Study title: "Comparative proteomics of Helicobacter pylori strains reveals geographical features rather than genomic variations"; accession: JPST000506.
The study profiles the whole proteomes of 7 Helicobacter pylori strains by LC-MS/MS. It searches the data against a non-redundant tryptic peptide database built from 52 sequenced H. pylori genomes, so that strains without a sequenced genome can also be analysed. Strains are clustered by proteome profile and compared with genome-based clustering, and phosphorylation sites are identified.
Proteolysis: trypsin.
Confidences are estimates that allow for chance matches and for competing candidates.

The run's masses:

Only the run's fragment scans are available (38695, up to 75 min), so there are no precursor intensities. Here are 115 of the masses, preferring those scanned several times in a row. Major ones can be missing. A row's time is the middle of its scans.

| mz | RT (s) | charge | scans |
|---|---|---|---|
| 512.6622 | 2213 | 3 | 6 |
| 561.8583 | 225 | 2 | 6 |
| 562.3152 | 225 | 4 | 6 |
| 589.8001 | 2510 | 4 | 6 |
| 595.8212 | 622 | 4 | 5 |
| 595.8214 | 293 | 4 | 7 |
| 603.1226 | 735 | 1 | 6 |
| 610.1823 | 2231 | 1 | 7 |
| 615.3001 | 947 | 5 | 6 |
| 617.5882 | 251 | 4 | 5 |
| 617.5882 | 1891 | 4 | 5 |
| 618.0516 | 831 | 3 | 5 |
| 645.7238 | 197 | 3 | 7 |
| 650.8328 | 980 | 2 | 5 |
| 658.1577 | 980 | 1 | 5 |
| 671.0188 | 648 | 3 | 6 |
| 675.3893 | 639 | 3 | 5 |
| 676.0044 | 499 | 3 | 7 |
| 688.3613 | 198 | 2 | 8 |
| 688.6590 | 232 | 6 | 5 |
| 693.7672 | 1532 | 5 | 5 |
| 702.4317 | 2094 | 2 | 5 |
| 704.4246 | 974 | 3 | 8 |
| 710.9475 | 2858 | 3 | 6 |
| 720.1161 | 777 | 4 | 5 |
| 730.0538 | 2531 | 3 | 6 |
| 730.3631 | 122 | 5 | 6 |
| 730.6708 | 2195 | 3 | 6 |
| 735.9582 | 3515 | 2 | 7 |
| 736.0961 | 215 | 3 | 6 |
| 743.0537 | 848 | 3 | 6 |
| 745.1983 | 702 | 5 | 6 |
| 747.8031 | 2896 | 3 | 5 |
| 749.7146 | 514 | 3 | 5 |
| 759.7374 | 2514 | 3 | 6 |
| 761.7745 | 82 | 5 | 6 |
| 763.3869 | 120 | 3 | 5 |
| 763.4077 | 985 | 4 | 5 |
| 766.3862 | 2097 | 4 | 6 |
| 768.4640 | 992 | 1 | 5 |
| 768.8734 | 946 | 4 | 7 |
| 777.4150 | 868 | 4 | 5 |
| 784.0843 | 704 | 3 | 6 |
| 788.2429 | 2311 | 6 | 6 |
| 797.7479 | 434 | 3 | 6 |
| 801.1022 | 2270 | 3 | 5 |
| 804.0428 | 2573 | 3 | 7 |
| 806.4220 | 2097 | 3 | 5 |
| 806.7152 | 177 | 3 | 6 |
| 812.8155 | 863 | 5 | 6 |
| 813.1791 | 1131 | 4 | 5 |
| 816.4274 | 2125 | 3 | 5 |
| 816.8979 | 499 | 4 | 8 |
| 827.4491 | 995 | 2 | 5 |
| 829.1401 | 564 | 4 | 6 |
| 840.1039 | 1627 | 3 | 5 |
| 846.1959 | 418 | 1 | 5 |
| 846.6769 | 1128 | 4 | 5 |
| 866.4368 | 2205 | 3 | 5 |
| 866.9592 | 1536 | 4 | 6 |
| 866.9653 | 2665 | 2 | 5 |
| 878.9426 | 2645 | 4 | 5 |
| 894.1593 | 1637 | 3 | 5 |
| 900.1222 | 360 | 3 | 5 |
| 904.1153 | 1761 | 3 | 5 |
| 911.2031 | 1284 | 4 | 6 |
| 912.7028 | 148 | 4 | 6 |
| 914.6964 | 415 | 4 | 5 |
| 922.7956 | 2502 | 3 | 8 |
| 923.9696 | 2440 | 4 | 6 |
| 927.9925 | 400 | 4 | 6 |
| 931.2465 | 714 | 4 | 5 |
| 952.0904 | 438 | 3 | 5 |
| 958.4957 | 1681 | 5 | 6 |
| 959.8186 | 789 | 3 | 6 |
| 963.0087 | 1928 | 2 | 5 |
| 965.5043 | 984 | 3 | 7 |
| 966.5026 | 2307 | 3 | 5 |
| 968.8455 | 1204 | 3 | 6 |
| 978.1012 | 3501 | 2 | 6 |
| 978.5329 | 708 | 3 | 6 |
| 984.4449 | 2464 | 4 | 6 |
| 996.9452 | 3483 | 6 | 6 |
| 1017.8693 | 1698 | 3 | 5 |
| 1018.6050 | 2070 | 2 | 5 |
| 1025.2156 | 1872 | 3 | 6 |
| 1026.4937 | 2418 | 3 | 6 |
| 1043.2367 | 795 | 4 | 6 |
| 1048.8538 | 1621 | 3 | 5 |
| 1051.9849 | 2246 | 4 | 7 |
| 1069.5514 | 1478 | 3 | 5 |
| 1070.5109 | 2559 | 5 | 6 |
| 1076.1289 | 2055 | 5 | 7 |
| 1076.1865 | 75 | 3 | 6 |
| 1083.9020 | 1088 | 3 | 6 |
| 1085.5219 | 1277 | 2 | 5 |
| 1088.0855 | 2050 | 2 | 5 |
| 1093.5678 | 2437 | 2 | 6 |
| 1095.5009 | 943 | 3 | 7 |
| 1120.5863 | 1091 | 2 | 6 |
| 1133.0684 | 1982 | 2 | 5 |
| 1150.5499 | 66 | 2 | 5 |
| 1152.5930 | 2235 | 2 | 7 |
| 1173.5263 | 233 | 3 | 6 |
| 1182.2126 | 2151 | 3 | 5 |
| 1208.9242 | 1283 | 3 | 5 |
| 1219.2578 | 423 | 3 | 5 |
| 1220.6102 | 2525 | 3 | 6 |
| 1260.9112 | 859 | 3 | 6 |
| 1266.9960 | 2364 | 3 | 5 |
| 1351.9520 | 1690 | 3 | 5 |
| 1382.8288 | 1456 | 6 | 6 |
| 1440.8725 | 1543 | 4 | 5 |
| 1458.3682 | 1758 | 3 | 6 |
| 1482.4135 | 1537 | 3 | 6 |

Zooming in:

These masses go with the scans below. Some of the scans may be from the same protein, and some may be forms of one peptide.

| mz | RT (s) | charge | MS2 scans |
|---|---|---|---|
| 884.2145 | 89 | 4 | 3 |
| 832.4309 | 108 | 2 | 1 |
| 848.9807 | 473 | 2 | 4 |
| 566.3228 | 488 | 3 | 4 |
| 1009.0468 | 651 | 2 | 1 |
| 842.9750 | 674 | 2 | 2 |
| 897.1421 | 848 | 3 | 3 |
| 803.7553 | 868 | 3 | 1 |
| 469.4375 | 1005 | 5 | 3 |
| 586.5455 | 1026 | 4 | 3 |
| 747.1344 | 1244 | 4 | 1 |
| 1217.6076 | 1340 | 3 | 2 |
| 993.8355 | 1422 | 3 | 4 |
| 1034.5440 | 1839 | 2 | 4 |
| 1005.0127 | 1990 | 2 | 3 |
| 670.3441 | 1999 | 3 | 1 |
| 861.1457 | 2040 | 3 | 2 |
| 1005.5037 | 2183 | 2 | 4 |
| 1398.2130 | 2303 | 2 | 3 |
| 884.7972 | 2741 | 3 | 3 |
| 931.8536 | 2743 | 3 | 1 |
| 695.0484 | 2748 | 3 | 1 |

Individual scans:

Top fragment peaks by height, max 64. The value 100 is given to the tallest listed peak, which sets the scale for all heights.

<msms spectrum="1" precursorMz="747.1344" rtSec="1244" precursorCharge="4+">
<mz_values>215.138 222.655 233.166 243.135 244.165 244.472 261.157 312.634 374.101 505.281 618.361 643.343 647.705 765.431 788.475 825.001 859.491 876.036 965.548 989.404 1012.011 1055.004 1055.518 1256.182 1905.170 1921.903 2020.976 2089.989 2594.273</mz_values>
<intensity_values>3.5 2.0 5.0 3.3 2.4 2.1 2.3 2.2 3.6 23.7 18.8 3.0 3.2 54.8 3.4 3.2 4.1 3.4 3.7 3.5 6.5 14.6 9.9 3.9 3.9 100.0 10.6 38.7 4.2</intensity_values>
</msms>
Fragment ions:
215.138	a2
233.166	internal LF-CO
243.135	b2
261.157	internal LF
505.281	y4
618.361	y5
765.431	y6
965.548	y8
1921.903	b17
2020.976	b18
2089.989	b19-H2O
2594.273	b23-H2O
Peptide: IEGVHHEFDSLRGVTEDVSLFIMNLK (weak)
From: DNA-directed RNA polymerase subunit alpha (rpoA, A0A0B2E5M0), if the peptide is right

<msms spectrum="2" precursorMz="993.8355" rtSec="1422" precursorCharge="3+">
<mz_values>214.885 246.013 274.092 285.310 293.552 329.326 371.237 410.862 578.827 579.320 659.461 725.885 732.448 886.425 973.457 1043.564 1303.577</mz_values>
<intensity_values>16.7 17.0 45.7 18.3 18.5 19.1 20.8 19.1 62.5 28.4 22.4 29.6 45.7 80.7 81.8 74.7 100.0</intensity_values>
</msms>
Fragment ions:
578.827	b10 2+
725.885	b12 2+
886.425	y7
973.457	y8
1043.564	b9
1303.577	y11
Peptide: REGVFNLLNIYMLLSNESPENIEER (strong)
From: Tryptophan--tRNA ligase (trpS, A0AAE7P6T2)

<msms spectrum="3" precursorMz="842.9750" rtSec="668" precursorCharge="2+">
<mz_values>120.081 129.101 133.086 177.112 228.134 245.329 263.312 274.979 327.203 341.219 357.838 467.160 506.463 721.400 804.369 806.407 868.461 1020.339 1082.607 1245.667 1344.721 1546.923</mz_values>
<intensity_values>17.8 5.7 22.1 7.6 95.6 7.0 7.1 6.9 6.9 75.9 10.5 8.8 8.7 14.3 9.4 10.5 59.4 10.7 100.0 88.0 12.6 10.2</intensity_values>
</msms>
Fragment ions:
120.081	Imm-F
228.134	b2
327.203	internal NLV
341.219	b3
721.400	y6
868.461	y7
1082.607	y9
1245.667	y10
1344.721	y11
Peptide: INLVYTLFSAQFLR (strong)
From: Cytochrome C biogenesis protein (F7218_06870, A0A7K1P1I0)

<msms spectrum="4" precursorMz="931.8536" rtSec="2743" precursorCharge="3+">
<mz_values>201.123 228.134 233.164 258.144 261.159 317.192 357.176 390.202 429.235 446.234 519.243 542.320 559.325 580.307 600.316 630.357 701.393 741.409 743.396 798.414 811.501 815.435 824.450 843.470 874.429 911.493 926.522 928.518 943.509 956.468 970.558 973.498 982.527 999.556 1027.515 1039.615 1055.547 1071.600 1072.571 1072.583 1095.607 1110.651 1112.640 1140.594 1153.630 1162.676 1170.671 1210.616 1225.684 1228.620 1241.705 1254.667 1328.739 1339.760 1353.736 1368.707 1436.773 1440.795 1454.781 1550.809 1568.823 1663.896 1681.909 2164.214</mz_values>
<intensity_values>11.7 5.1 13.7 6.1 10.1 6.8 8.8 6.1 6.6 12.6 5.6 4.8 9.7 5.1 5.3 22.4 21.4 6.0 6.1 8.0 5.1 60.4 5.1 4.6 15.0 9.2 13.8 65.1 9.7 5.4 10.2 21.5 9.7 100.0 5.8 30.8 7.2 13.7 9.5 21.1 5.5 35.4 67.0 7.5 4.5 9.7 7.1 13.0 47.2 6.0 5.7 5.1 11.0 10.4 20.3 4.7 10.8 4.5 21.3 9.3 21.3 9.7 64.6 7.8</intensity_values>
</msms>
Fragment ions:
201.123	b2
228.134	internal NL
317.192	y3
429.235	b4
446.234	y4
542.320	b5
559.325	y5
630.357	y6
701.393	y7
798.414	y8-NH3
811.501	b7
815.435	y8
911.493	y9-NH3
926.522	b8
928.518	y9
982.527	y10-NH3
999.556	y10
1039.615	b9
1095.607	y11-NH3
1110.651	b10
1112.640	y11
1225.684	b11
1339.760	y13
1353.736	b12
1436.773	b13-H2O
1454.781	b13
1550.809	b14-H2O
1568.823	b14
1663.896	b15-H2O
1681.909	b15
Peptide: SIVEIIRDIADQTNLLALNAAIEAAR (very strong)
From: Chemotaxis protein (CV728_07105, A0A518YGP1)

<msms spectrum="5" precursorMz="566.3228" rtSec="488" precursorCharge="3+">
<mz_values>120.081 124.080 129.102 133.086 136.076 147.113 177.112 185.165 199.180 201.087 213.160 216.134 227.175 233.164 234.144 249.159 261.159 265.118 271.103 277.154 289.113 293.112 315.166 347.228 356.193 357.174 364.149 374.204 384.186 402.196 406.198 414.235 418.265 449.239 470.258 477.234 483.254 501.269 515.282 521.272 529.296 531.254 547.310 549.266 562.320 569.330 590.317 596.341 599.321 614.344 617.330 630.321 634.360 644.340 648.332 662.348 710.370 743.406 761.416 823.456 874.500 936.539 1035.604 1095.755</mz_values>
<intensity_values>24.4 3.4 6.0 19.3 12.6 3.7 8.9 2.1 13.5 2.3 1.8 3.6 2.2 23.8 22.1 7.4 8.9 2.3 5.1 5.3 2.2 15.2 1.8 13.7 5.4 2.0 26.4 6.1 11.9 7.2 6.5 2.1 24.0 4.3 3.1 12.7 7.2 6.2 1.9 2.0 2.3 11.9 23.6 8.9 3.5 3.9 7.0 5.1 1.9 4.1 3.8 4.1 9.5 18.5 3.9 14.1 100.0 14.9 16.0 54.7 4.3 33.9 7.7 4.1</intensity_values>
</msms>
Fragment ions:
120.081	Imm-F
129.102	y1-H2O
136.076	Imm-Y
147.113	y1
185.165	internal LV-CO
199.180	internal LI-CO
201.087	internal EA
213.160	internal LV
216.134	y2-H2O
227.175	internal LI
233.164	a2
234.144	y2
249.159	internal IY-CO
261.159	b2
265.118	internal YE-CO
277.154	internal IY
289.113	internal SGSG
293.112	internal YE
315.166	internal GSGL
347.228	y3
364.149	internal YEA
406.198	internal IYE
418.265	y4
477.234	internal IYEA
521.272	a6
529.296	y5-H2O
531.254	b6-H2O
547.310	y5
549.266	b6
644.340	b7-H2O
662.348	b7
710.370	y6
743.406	b8-H2O
761.416	b8
823.456	y7
874.500	b9
936.539	y8
1035.604	y9
Peptide: FLSGSGLVLIYEALSK (very strong)
From: Glucokinase (glk, O25731)

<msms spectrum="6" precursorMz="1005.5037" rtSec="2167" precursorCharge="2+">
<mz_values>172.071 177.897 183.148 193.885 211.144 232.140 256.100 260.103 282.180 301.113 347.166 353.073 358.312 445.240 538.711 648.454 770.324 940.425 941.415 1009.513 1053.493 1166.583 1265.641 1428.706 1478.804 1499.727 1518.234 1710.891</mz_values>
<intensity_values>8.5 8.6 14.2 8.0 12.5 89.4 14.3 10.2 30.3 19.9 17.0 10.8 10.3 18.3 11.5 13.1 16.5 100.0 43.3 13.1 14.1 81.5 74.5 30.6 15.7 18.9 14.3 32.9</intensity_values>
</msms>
Fragment ions:
172.071	b2
183.148	internal PL-CO
211.144	internal PL
232.140	y2
282.180	internal PLA
301.113	b3
347.166	y3
445.240	internal PLAY
770.324	y6
940.425	y8
1053.493	y9
1166.583	y10
1265.641	y11
1428.706	y12
1499.727	y13
Peptide: NGEPLAYVLLGIMYEN[Deamidated]GR (very strong)
From: beta-lactamase (B0X41_06565, A0AB36KBJ5)

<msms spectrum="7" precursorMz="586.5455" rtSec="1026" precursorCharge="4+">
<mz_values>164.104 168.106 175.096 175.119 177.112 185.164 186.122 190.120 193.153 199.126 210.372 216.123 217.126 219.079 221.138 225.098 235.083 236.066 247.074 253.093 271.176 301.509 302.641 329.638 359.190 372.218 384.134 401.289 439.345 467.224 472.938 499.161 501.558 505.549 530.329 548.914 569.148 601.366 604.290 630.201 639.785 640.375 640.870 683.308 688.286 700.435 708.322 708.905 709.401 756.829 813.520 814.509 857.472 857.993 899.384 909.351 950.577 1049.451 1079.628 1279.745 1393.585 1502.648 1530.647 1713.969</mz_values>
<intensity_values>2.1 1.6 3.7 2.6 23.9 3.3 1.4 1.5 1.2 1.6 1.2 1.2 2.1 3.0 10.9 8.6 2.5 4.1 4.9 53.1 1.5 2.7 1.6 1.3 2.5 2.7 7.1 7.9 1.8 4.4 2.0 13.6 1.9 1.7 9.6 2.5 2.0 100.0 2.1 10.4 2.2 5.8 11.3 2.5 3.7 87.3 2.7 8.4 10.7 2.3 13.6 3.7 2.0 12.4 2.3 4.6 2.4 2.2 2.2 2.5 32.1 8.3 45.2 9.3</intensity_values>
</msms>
Fragment ions:
175.119	y1
219.079	internal MD-CO
225.098	a2
235.083	b2-H2O
247.074	internal MD
253.093	b2
271.176	y2-NH3
384.134	b3
401.289	y3
467.224	internal HSLE
472.938	y12 3+
499.161	b4
530.329	y4
601.366	y5
630.201	b5
640.375	y11 2+
688.286	b12-H2O 2+
700.435	y6
708.905	y12 2+
709.401	y12 2+ 13C
756.829	b13-H2O 2+
813.520	y7
909.351	b8-H2O
950.577	y8
1079.628	y9
1279.745	y11
1393.585	b12
1502.648	a13
1530.647	b13
1713.969	y15
Peptide: DHMDMPSLHSLEHLVAEIIR (very strong)
From: S-ribosylhomocysteine lyase (luxS, O24931)

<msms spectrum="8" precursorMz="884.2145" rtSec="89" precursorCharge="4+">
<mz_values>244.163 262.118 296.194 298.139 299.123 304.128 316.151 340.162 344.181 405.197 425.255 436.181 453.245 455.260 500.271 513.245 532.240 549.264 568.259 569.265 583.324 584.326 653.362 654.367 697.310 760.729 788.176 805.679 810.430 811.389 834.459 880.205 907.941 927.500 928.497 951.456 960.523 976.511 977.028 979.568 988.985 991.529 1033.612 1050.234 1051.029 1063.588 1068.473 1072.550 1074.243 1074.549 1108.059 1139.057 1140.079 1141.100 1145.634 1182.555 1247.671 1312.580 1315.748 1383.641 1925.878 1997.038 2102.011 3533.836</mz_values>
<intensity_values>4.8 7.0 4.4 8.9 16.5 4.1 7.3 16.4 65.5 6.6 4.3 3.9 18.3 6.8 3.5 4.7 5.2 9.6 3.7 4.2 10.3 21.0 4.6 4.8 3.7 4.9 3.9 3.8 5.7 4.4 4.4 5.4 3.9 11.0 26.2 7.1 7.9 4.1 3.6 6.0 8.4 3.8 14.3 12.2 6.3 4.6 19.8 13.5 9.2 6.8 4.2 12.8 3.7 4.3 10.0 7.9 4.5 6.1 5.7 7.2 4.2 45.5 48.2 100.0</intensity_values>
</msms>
Fragment ions: nothing assigned
Peptide: none found

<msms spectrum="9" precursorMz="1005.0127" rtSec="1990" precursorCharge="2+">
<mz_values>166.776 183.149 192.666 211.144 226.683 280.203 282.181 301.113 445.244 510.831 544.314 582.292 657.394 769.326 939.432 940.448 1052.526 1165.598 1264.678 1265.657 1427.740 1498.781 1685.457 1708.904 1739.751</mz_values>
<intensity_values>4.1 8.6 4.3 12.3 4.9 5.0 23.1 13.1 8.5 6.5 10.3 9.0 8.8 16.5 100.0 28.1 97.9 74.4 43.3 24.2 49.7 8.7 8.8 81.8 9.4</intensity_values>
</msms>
Relative to scan 6, this peptide measures about 0.98 Da lighter. Recurring here: that scan's b3. Moved by the same mass: that scan's y6 to 769.326, y8 to 939.432, y9 to 1052.526, y10 to 1165.598, y11 to 1264.678.
Fragment ions:
183.149	internal PL-CO
211.144	internal PL
282.181	internal PLA
301.113	b3
445.244	internal PLAY
544.314	internal PLAYV
582.292	b6
657.394	internal PLAYVL
769.326	y6
939.432	y8
1052.526	y9
1165.598	y10
1264.678	y11
1427.740	y12
1498.781	y13
1708.904	y15
Peptide: NGEPLAYVLLGIMYENGR (strong)
From: beta-lactamase (B0X41_06565, A0AB36KBJ5)

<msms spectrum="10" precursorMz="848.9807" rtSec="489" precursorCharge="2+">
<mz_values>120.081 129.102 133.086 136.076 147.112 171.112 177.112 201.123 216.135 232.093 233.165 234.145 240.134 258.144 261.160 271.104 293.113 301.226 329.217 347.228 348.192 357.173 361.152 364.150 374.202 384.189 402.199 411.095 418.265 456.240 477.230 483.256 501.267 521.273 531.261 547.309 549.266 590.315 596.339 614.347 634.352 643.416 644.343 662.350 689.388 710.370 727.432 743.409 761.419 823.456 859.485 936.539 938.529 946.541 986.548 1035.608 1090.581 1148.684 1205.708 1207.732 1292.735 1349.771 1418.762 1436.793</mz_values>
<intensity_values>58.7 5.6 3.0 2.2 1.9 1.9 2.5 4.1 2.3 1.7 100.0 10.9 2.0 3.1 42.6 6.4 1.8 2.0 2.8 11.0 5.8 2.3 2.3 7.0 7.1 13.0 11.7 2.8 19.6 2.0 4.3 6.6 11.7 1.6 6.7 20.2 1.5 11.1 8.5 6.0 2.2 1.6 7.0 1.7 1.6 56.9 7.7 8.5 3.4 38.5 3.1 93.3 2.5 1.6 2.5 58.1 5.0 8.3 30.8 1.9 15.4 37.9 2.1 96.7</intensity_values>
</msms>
The same neutral mass as scan 5, in a different charge state and at about the same time. Recurring here: that scan's y2, y3, y4, y5, y6, y7, y8 and y9.
Fragment ions:
120.081	Imm-F
129.102	y1-H2O
136.076	Imm-Y
147.112	y1
171.112	internal GL
201.123	internal LS
216.135	y2-H2O
232.093	internal SGS
233.165	a2
234.145	y2
240.134	internal LSG-H2O
258.144	internal LSG
261.160	b2
293.113	internal YE
329.217	y3-H2O
347.228	y3
348.192	b3
364.150	internal YEA
418.265	y4
477.230	internal IYEA
521.273	a6
531.261	b6-H2O
547.309	y5
549.266	b6
634.352	a7
644.343	b7-H2O
662.350	b7
710.370	y6
743.409	b8-H2O
761.419	b8
823.456	y7
936.539	y8
1035.608	y9
1148.684	y10
1205.708	y11
1292.735	y12
1349.771	y13
1436.793	y14
Peptide: FLSGSGLVLIYEALSK (very strong)
From: Glucokinase (glk, O25731)

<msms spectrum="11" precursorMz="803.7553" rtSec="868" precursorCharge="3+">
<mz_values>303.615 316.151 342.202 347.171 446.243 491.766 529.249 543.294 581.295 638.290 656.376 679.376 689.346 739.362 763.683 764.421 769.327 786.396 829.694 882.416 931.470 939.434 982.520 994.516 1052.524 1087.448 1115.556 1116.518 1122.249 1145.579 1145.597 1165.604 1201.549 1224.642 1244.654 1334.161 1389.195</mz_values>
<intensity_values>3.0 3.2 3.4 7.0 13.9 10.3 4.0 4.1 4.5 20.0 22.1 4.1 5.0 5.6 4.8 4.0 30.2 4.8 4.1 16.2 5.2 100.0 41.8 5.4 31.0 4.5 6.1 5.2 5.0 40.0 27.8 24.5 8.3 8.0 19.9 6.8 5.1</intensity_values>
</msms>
Fragment ions:
491.766	b10 2+
638.290	y5
679.376	b13 2+
764.421	b15 2+
769.327	y6
882.416	y7
939.434	y8
982.520	b10
1052.524	y9
1145.579	b11
1165.604	y10
1244.654	b12
Peptide: SAIKDGEPLAYVLLGIMYENGR (strong)
From: beta-lactamase (B0X41_06565, A0AB36KBJ5) (or a close relative)

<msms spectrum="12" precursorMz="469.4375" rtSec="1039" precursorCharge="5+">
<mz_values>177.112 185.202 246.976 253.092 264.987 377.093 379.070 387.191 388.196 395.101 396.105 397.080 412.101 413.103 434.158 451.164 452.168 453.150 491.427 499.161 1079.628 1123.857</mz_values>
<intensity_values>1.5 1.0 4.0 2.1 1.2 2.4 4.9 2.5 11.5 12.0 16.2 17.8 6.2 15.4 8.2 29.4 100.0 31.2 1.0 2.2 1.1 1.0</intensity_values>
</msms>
The same neutral mass as scan 7, in a different charge state and at about the same time. Recurring here: that scan's b2, b4 and y9.
Fragment ions:
253.092	b2
499.161	b4
1079.628	y9
Peptide: DHMDMPSLHSLEHLVAEIIR (weak)
From: S-ribosylhomocysteine lyase (luxS, O24931), if the peptide is right

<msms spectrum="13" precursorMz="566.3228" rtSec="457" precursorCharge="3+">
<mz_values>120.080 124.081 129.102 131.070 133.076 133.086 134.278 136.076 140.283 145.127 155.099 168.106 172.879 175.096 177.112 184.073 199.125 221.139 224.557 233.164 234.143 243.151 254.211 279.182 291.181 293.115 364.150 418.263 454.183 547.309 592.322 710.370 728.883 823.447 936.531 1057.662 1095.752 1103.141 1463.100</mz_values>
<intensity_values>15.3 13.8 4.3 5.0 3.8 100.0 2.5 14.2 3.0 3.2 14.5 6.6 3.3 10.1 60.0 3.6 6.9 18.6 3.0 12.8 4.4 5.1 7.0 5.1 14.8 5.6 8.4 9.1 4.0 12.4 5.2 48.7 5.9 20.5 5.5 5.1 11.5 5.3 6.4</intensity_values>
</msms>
The same precursor as scan 5. Recurring here: scan 5's y2, y4, y5, y6, y7 and y8.
Fragment ions:
120.080	Imm-F
129.102	y1-H2O
136.076	Imm-Y
233.164	a2
234.143	y2
243.151	b2-H2O
364.150	internal YEA
418.263	y4
547.309	y5
710.370	y6
823.447	y7
936.531	y8
Peptide: FLSGSGLVLIYEALSK (strong)
From: Glucokinase (glk, O25731)

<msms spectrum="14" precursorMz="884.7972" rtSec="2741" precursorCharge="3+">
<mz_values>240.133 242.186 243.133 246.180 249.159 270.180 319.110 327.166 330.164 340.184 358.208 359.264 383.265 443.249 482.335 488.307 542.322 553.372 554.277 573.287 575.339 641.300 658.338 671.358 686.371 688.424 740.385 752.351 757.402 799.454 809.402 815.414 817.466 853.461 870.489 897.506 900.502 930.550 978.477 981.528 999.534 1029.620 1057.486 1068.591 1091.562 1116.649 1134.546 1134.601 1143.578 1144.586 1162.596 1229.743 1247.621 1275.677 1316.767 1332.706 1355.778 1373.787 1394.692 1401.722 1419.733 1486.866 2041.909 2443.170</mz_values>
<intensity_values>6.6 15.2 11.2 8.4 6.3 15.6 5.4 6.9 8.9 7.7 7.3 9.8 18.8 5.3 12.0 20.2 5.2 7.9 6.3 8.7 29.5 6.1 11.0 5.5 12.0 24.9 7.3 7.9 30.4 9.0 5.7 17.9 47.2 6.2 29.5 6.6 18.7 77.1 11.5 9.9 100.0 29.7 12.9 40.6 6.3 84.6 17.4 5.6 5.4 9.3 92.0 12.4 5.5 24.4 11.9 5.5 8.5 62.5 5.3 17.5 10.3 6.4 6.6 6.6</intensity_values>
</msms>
Fragment ions: nothing assigned
Peptide: no confident match

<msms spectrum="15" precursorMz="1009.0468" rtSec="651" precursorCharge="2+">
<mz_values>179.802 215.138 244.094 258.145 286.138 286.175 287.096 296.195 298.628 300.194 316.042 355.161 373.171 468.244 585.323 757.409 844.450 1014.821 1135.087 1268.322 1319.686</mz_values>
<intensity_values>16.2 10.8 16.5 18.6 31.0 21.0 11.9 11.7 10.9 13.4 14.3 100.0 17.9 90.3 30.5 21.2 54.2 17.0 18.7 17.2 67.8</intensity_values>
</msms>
Fragment ions:
258.145	a2
286.138	b2
355.161	b3-H2O
373.171	b3
468.244	b4-H2O
585.323	b5
757.409	y7
844.450	y8
1319.686	y13
Peptide: [Carbamidomethyl]-DLSIVLGSFAISPIEAAEK (very weak); alternatively D[Carbamidomethyl]LSIVLGSFAISPIEAAEK (very weak)
From: Penicillin binding protein (PBP1, Q8L105), if the peptide is right

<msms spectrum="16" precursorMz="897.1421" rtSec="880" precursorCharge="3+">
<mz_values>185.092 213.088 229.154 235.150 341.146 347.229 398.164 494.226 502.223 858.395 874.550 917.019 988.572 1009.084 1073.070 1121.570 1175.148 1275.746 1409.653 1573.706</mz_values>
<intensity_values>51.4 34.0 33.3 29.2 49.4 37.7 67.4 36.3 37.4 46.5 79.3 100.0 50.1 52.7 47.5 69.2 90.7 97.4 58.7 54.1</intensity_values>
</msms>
Fragment ions:
185.092	a2
213.088	b2
341.146	b3
347.229	y3
398.164	b4
858.395	b8
874.550	y8
988.572	y9
1175.148	y22 2+
Peptide: DPQGFEALIDSEIGTKNPLGFISLK (strong)
From: Membrane protein insertase YidC (yidC, A0A7K1NZM4)

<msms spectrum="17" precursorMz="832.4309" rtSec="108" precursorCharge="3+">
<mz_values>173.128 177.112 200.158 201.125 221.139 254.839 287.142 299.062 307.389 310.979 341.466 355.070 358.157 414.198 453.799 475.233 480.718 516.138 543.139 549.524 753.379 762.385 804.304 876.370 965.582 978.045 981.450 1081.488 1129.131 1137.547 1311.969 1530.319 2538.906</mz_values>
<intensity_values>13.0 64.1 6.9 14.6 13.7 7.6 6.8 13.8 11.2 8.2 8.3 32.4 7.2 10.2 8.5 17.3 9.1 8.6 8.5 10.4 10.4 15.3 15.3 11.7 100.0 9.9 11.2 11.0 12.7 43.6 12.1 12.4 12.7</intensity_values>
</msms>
Fragment ions: nothing assigned
Peptide: no peptide assigned

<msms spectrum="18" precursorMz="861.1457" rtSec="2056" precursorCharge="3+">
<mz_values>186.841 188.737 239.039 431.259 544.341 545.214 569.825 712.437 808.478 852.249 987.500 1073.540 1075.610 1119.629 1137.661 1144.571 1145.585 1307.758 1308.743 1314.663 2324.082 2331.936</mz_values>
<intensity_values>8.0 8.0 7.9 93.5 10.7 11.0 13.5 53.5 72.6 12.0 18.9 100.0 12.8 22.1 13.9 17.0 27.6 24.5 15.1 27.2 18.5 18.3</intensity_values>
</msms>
Fragment ions:
431.259	y5
544.341	y6
712.437	y8
1073.540	y11
1144.571	y12
1314.663	y14
Peptide: VHLITM[Oxidation]LIDTIGLASC[Carbamidomethyl]NPAIGGLGK at M+1 (strong)
From: tRNA uridine 5-carboxymethylaminomethyl modification enzyme MnmG (mnmG, P56138)

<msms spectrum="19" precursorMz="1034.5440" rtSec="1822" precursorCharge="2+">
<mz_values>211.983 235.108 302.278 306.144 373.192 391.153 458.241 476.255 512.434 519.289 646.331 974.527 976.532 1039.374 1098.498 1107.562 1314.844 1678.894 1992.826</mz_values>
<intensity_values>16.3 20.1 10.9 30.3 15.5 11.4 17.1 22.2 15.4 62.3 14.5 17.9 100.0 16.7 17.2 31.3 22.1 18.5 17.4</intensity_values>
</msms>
Fragment ions:
235.108	b2
306.144	b3
373.192	internal LMQ
458.241	b5-H2O
476.255	b5
519.289	y5
976.532	y9
1107.562	y10
Peptide: SFALGLMQIMPFNVGPFAK (strong)
From: Soluble lytic murein transglycosylase (Slt) (BCM300_00666, A0A238GUS7)

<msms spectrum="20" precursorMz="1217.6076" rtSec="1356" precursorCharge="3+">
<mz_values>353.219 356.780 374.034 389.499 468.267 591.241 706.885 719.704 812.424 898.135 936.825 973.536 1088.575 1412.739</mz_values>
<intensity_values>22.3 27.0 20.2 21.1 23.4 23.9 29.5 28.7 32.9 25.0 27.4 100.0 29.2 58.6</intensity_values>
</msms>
Fragment ions:
706.885	y12 2+
812.424	y14 2+
973.536	y8
1088.575	y9
1412.739	y12
Peptide: TPYIFEYNSQLLEAFPNPNPNLDPLITLEC[Carbamidomethyl]K (weak)
From: NADPH-dependent 7-cyano-7-deazaguanine reductase (queF, O25959), if the peptide is right

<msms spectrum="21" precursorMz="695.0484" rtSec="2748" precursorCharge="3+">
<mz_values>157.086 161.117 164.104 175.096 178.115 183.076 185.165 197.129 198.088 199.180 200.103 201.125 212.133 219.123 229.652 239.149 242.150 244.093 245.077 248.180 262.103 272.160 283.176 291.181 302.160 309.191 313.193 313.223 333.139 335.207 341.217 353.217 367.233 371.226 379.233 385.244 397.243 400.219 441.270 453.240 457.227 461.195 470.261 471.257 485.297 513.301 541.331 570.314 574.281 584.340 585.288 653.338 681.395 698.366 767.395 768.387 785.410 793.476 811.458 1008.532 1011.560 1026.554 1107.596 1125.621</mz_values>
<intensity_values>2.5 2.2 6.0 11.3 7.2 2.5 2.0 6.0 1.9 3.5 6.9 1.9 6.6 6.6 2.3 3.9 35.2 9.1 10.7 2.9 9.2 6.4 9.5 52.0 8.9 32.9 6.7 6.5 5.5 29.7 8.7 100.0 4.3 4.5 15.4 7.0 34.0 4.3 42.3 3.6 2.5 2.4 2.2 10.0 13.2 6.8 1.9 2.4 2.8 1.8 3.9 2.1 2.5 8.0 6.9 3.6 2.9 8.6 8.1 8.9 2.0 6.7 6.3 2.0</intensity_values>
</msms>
Fragment ions:
242.150	b3
244.093	y2-H2O
245.077	y2-NH3
262.103	y2
272.160	internal ISA
313.223	a4
333.139	y3
341.217	b4
385.244	internal LISA
400.219	internal SAIQ
457.227	internal LVED
461.195	y4
470.261	b5
574.281	y5
585.288	b6
698.366	b7
811.458	b8
1008.532	b10-H2O
1026.554	b10
1107.596	b11-H2O
1125.621	b11
Peptide: GALVEDIINTVLISAIQAQD (weak); alternatively GALVEDIINTVLISALQAQD (weak)
From: Phosphate acetyltransferase (pta, A0ABD7CFD5)

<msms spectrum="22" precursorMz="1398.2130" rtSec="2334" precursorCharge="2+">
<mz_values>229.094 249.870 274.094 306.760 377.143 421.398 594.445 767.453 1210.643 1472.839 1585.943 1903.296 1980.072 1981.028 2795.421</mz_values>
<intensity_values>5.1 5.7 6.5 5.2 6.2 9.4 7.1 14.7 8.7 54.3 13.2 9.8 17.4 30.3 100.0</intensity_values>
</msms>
Fragment ions:
377.143	b3
767.453	y6
1472.839	y12
1980.072	y16
2795.421	parent
Peptide: DFNPTQLSC[Carbamidomethyl]FITYTNLITHQIIR (weak)
From: a variant or close relative of tRNA uridine 5-carboxymethylaminomethyl modification enzyme MnmG (mnmG, P56138), if the peptide is right

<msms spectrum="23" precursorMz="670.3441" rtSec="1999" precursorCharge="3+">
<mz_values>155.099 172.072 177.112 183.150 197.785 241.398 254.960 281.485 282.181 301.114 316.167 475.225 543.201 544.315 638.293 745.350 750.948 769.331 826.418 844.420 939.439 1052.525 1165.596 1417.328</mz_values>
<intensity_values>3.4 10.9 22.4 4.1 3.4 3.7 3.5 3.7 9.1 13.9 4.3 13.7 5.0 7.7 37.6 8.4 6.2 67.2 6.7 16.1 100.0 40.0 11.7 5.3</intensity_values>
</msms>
The same neutral mass as scan 9, in a different charge state and at about the same time. The peaks in common include that scan's b3, y6, y8, y9 and y10.
Fragment ions:
172.072	b2
282.181	internal PLA
301.114	b3
475.225	y4
544.315	internal PLAYV
638.293	y5
745.350	b7
769.331	y6
826.418	b8-H2O
844.420	b8
939.439	y8
1052.525	y9
1165.596	y10
Peptide: NGEPLAYVLLGIMYENGR (very strong)
From: beta-lactamase (B0X41_06565, A0AB36KBJ5)

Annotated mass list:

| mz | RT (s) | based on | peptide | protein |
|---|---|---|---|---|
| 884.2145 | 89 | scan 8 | unknown | - |
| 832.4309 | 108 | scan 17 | unknown | - |
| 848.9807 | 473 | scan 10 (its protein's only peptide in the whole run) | FLSGSGLVLIYEALSK | glk (rests on one peptide) |
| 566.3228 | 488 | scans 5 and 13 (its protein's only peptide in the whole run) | FLSGSGLVLIYEALSK | glk (rests on one peptide) |
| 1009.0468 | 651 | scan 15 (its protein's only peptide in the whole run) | [Carbamidomethyl]-DLSIVLGSFAISPIEAAEK (only a guess) | PBP1, if the peptide is right (rests on one peptide) |
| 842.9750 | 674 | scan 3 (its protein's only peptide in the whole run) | INLVYTLFSAQFLR | Cytochrome C biogenesis protein (A0A7K1P1I0) (rests on one peptide) |
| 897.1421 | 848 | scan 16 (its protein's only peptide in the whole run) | DPQGFEALIDSEIGTKNPLGFISLK | yidC (rests on one peptide) |
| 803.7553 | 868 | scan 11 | SAIKDGEPLAYVLLGIMYENGR | beta-lactamase (A0AB36KBJ5) (or a close relative) |
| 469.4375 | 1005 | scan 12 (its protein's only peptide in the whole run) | DHMDMPSLHSLEHLVAEIIR (uncertain) | luxS, if the peptide is right (rests on one peptide) |
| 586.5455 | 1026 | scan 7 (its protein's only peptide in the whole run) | DHMDMPSLHSLEHLVAEIIR | luxS (rests on one peptide) |
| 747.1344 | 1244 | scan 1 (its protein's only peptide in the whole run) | IEGVHHEFDSLRGVTEDVSLFIMNLK (uncertain) | rpoA, if the peptide is right (rests on one peptide) |
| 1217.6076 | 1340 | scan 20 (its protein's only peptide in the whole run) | TPYIFEYNSQLLEAFPNPNPNLDPLITLEC[Carbamidomethyl]K (uncertain) | queF, if the peptide is right (rests on one peptide) |
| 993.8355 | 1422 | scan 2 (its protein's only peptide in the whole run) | REGVFNLLNIYMLLSNESPENIEER | trpS (rests on one peptide) |
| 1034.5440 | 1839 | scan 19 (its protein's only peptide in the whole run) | SFALGLMQIMPFNVGPFAK | Soluble lytic murein transglycosylase (Slt) (A0A238GUS7) (rests on one peptide) |
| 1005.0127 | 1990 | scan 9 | NGEPLAYVLLGIMYENGR | beta-lactamase (A0AB36KBJ5) |
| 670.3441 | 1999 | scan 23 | NGEPLAYVLLGIMYENGR | beta-lactamase (A0AB36KBJ5) |
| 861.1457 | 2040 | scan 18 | VHLITM[Oxidation]LIDTIGLASC[Carbamidomethyl]NPAIGGLGK at M+1 | mnmG |
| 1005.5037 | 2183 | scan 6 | NGEPLAYVLLGIMYEN[Deamidated]GR | beta-lactamase (A0AB36KBJ5) |
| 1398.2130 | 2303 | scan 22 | DFNPTQLSC[Carbamidomethyl]FITYTNLITHQIIR (uncertain) | a variant or close relative of mnmG, if the peptide is right |
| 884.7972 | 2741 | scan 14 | unknown | - |
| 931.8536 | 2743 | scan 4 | SIVEIIRDIADQTNLLALNAAIEAAR | Chemotaxis protein (A0A518YGP1) |
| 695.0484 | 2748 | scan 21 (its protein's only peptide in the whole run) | GALVEDIINTVLISAIQAQD (I or L uncertain) | pta (rests on one peptide) |

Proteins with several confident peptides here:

- Scans 6, 9, 11 and 23: 2 peptides of beta-lactamase (B0X41_06565, A0AB36KBJ5). These scans cover residues 55-76 of its 256 residues. 1 of the peptides could also come from a close relative.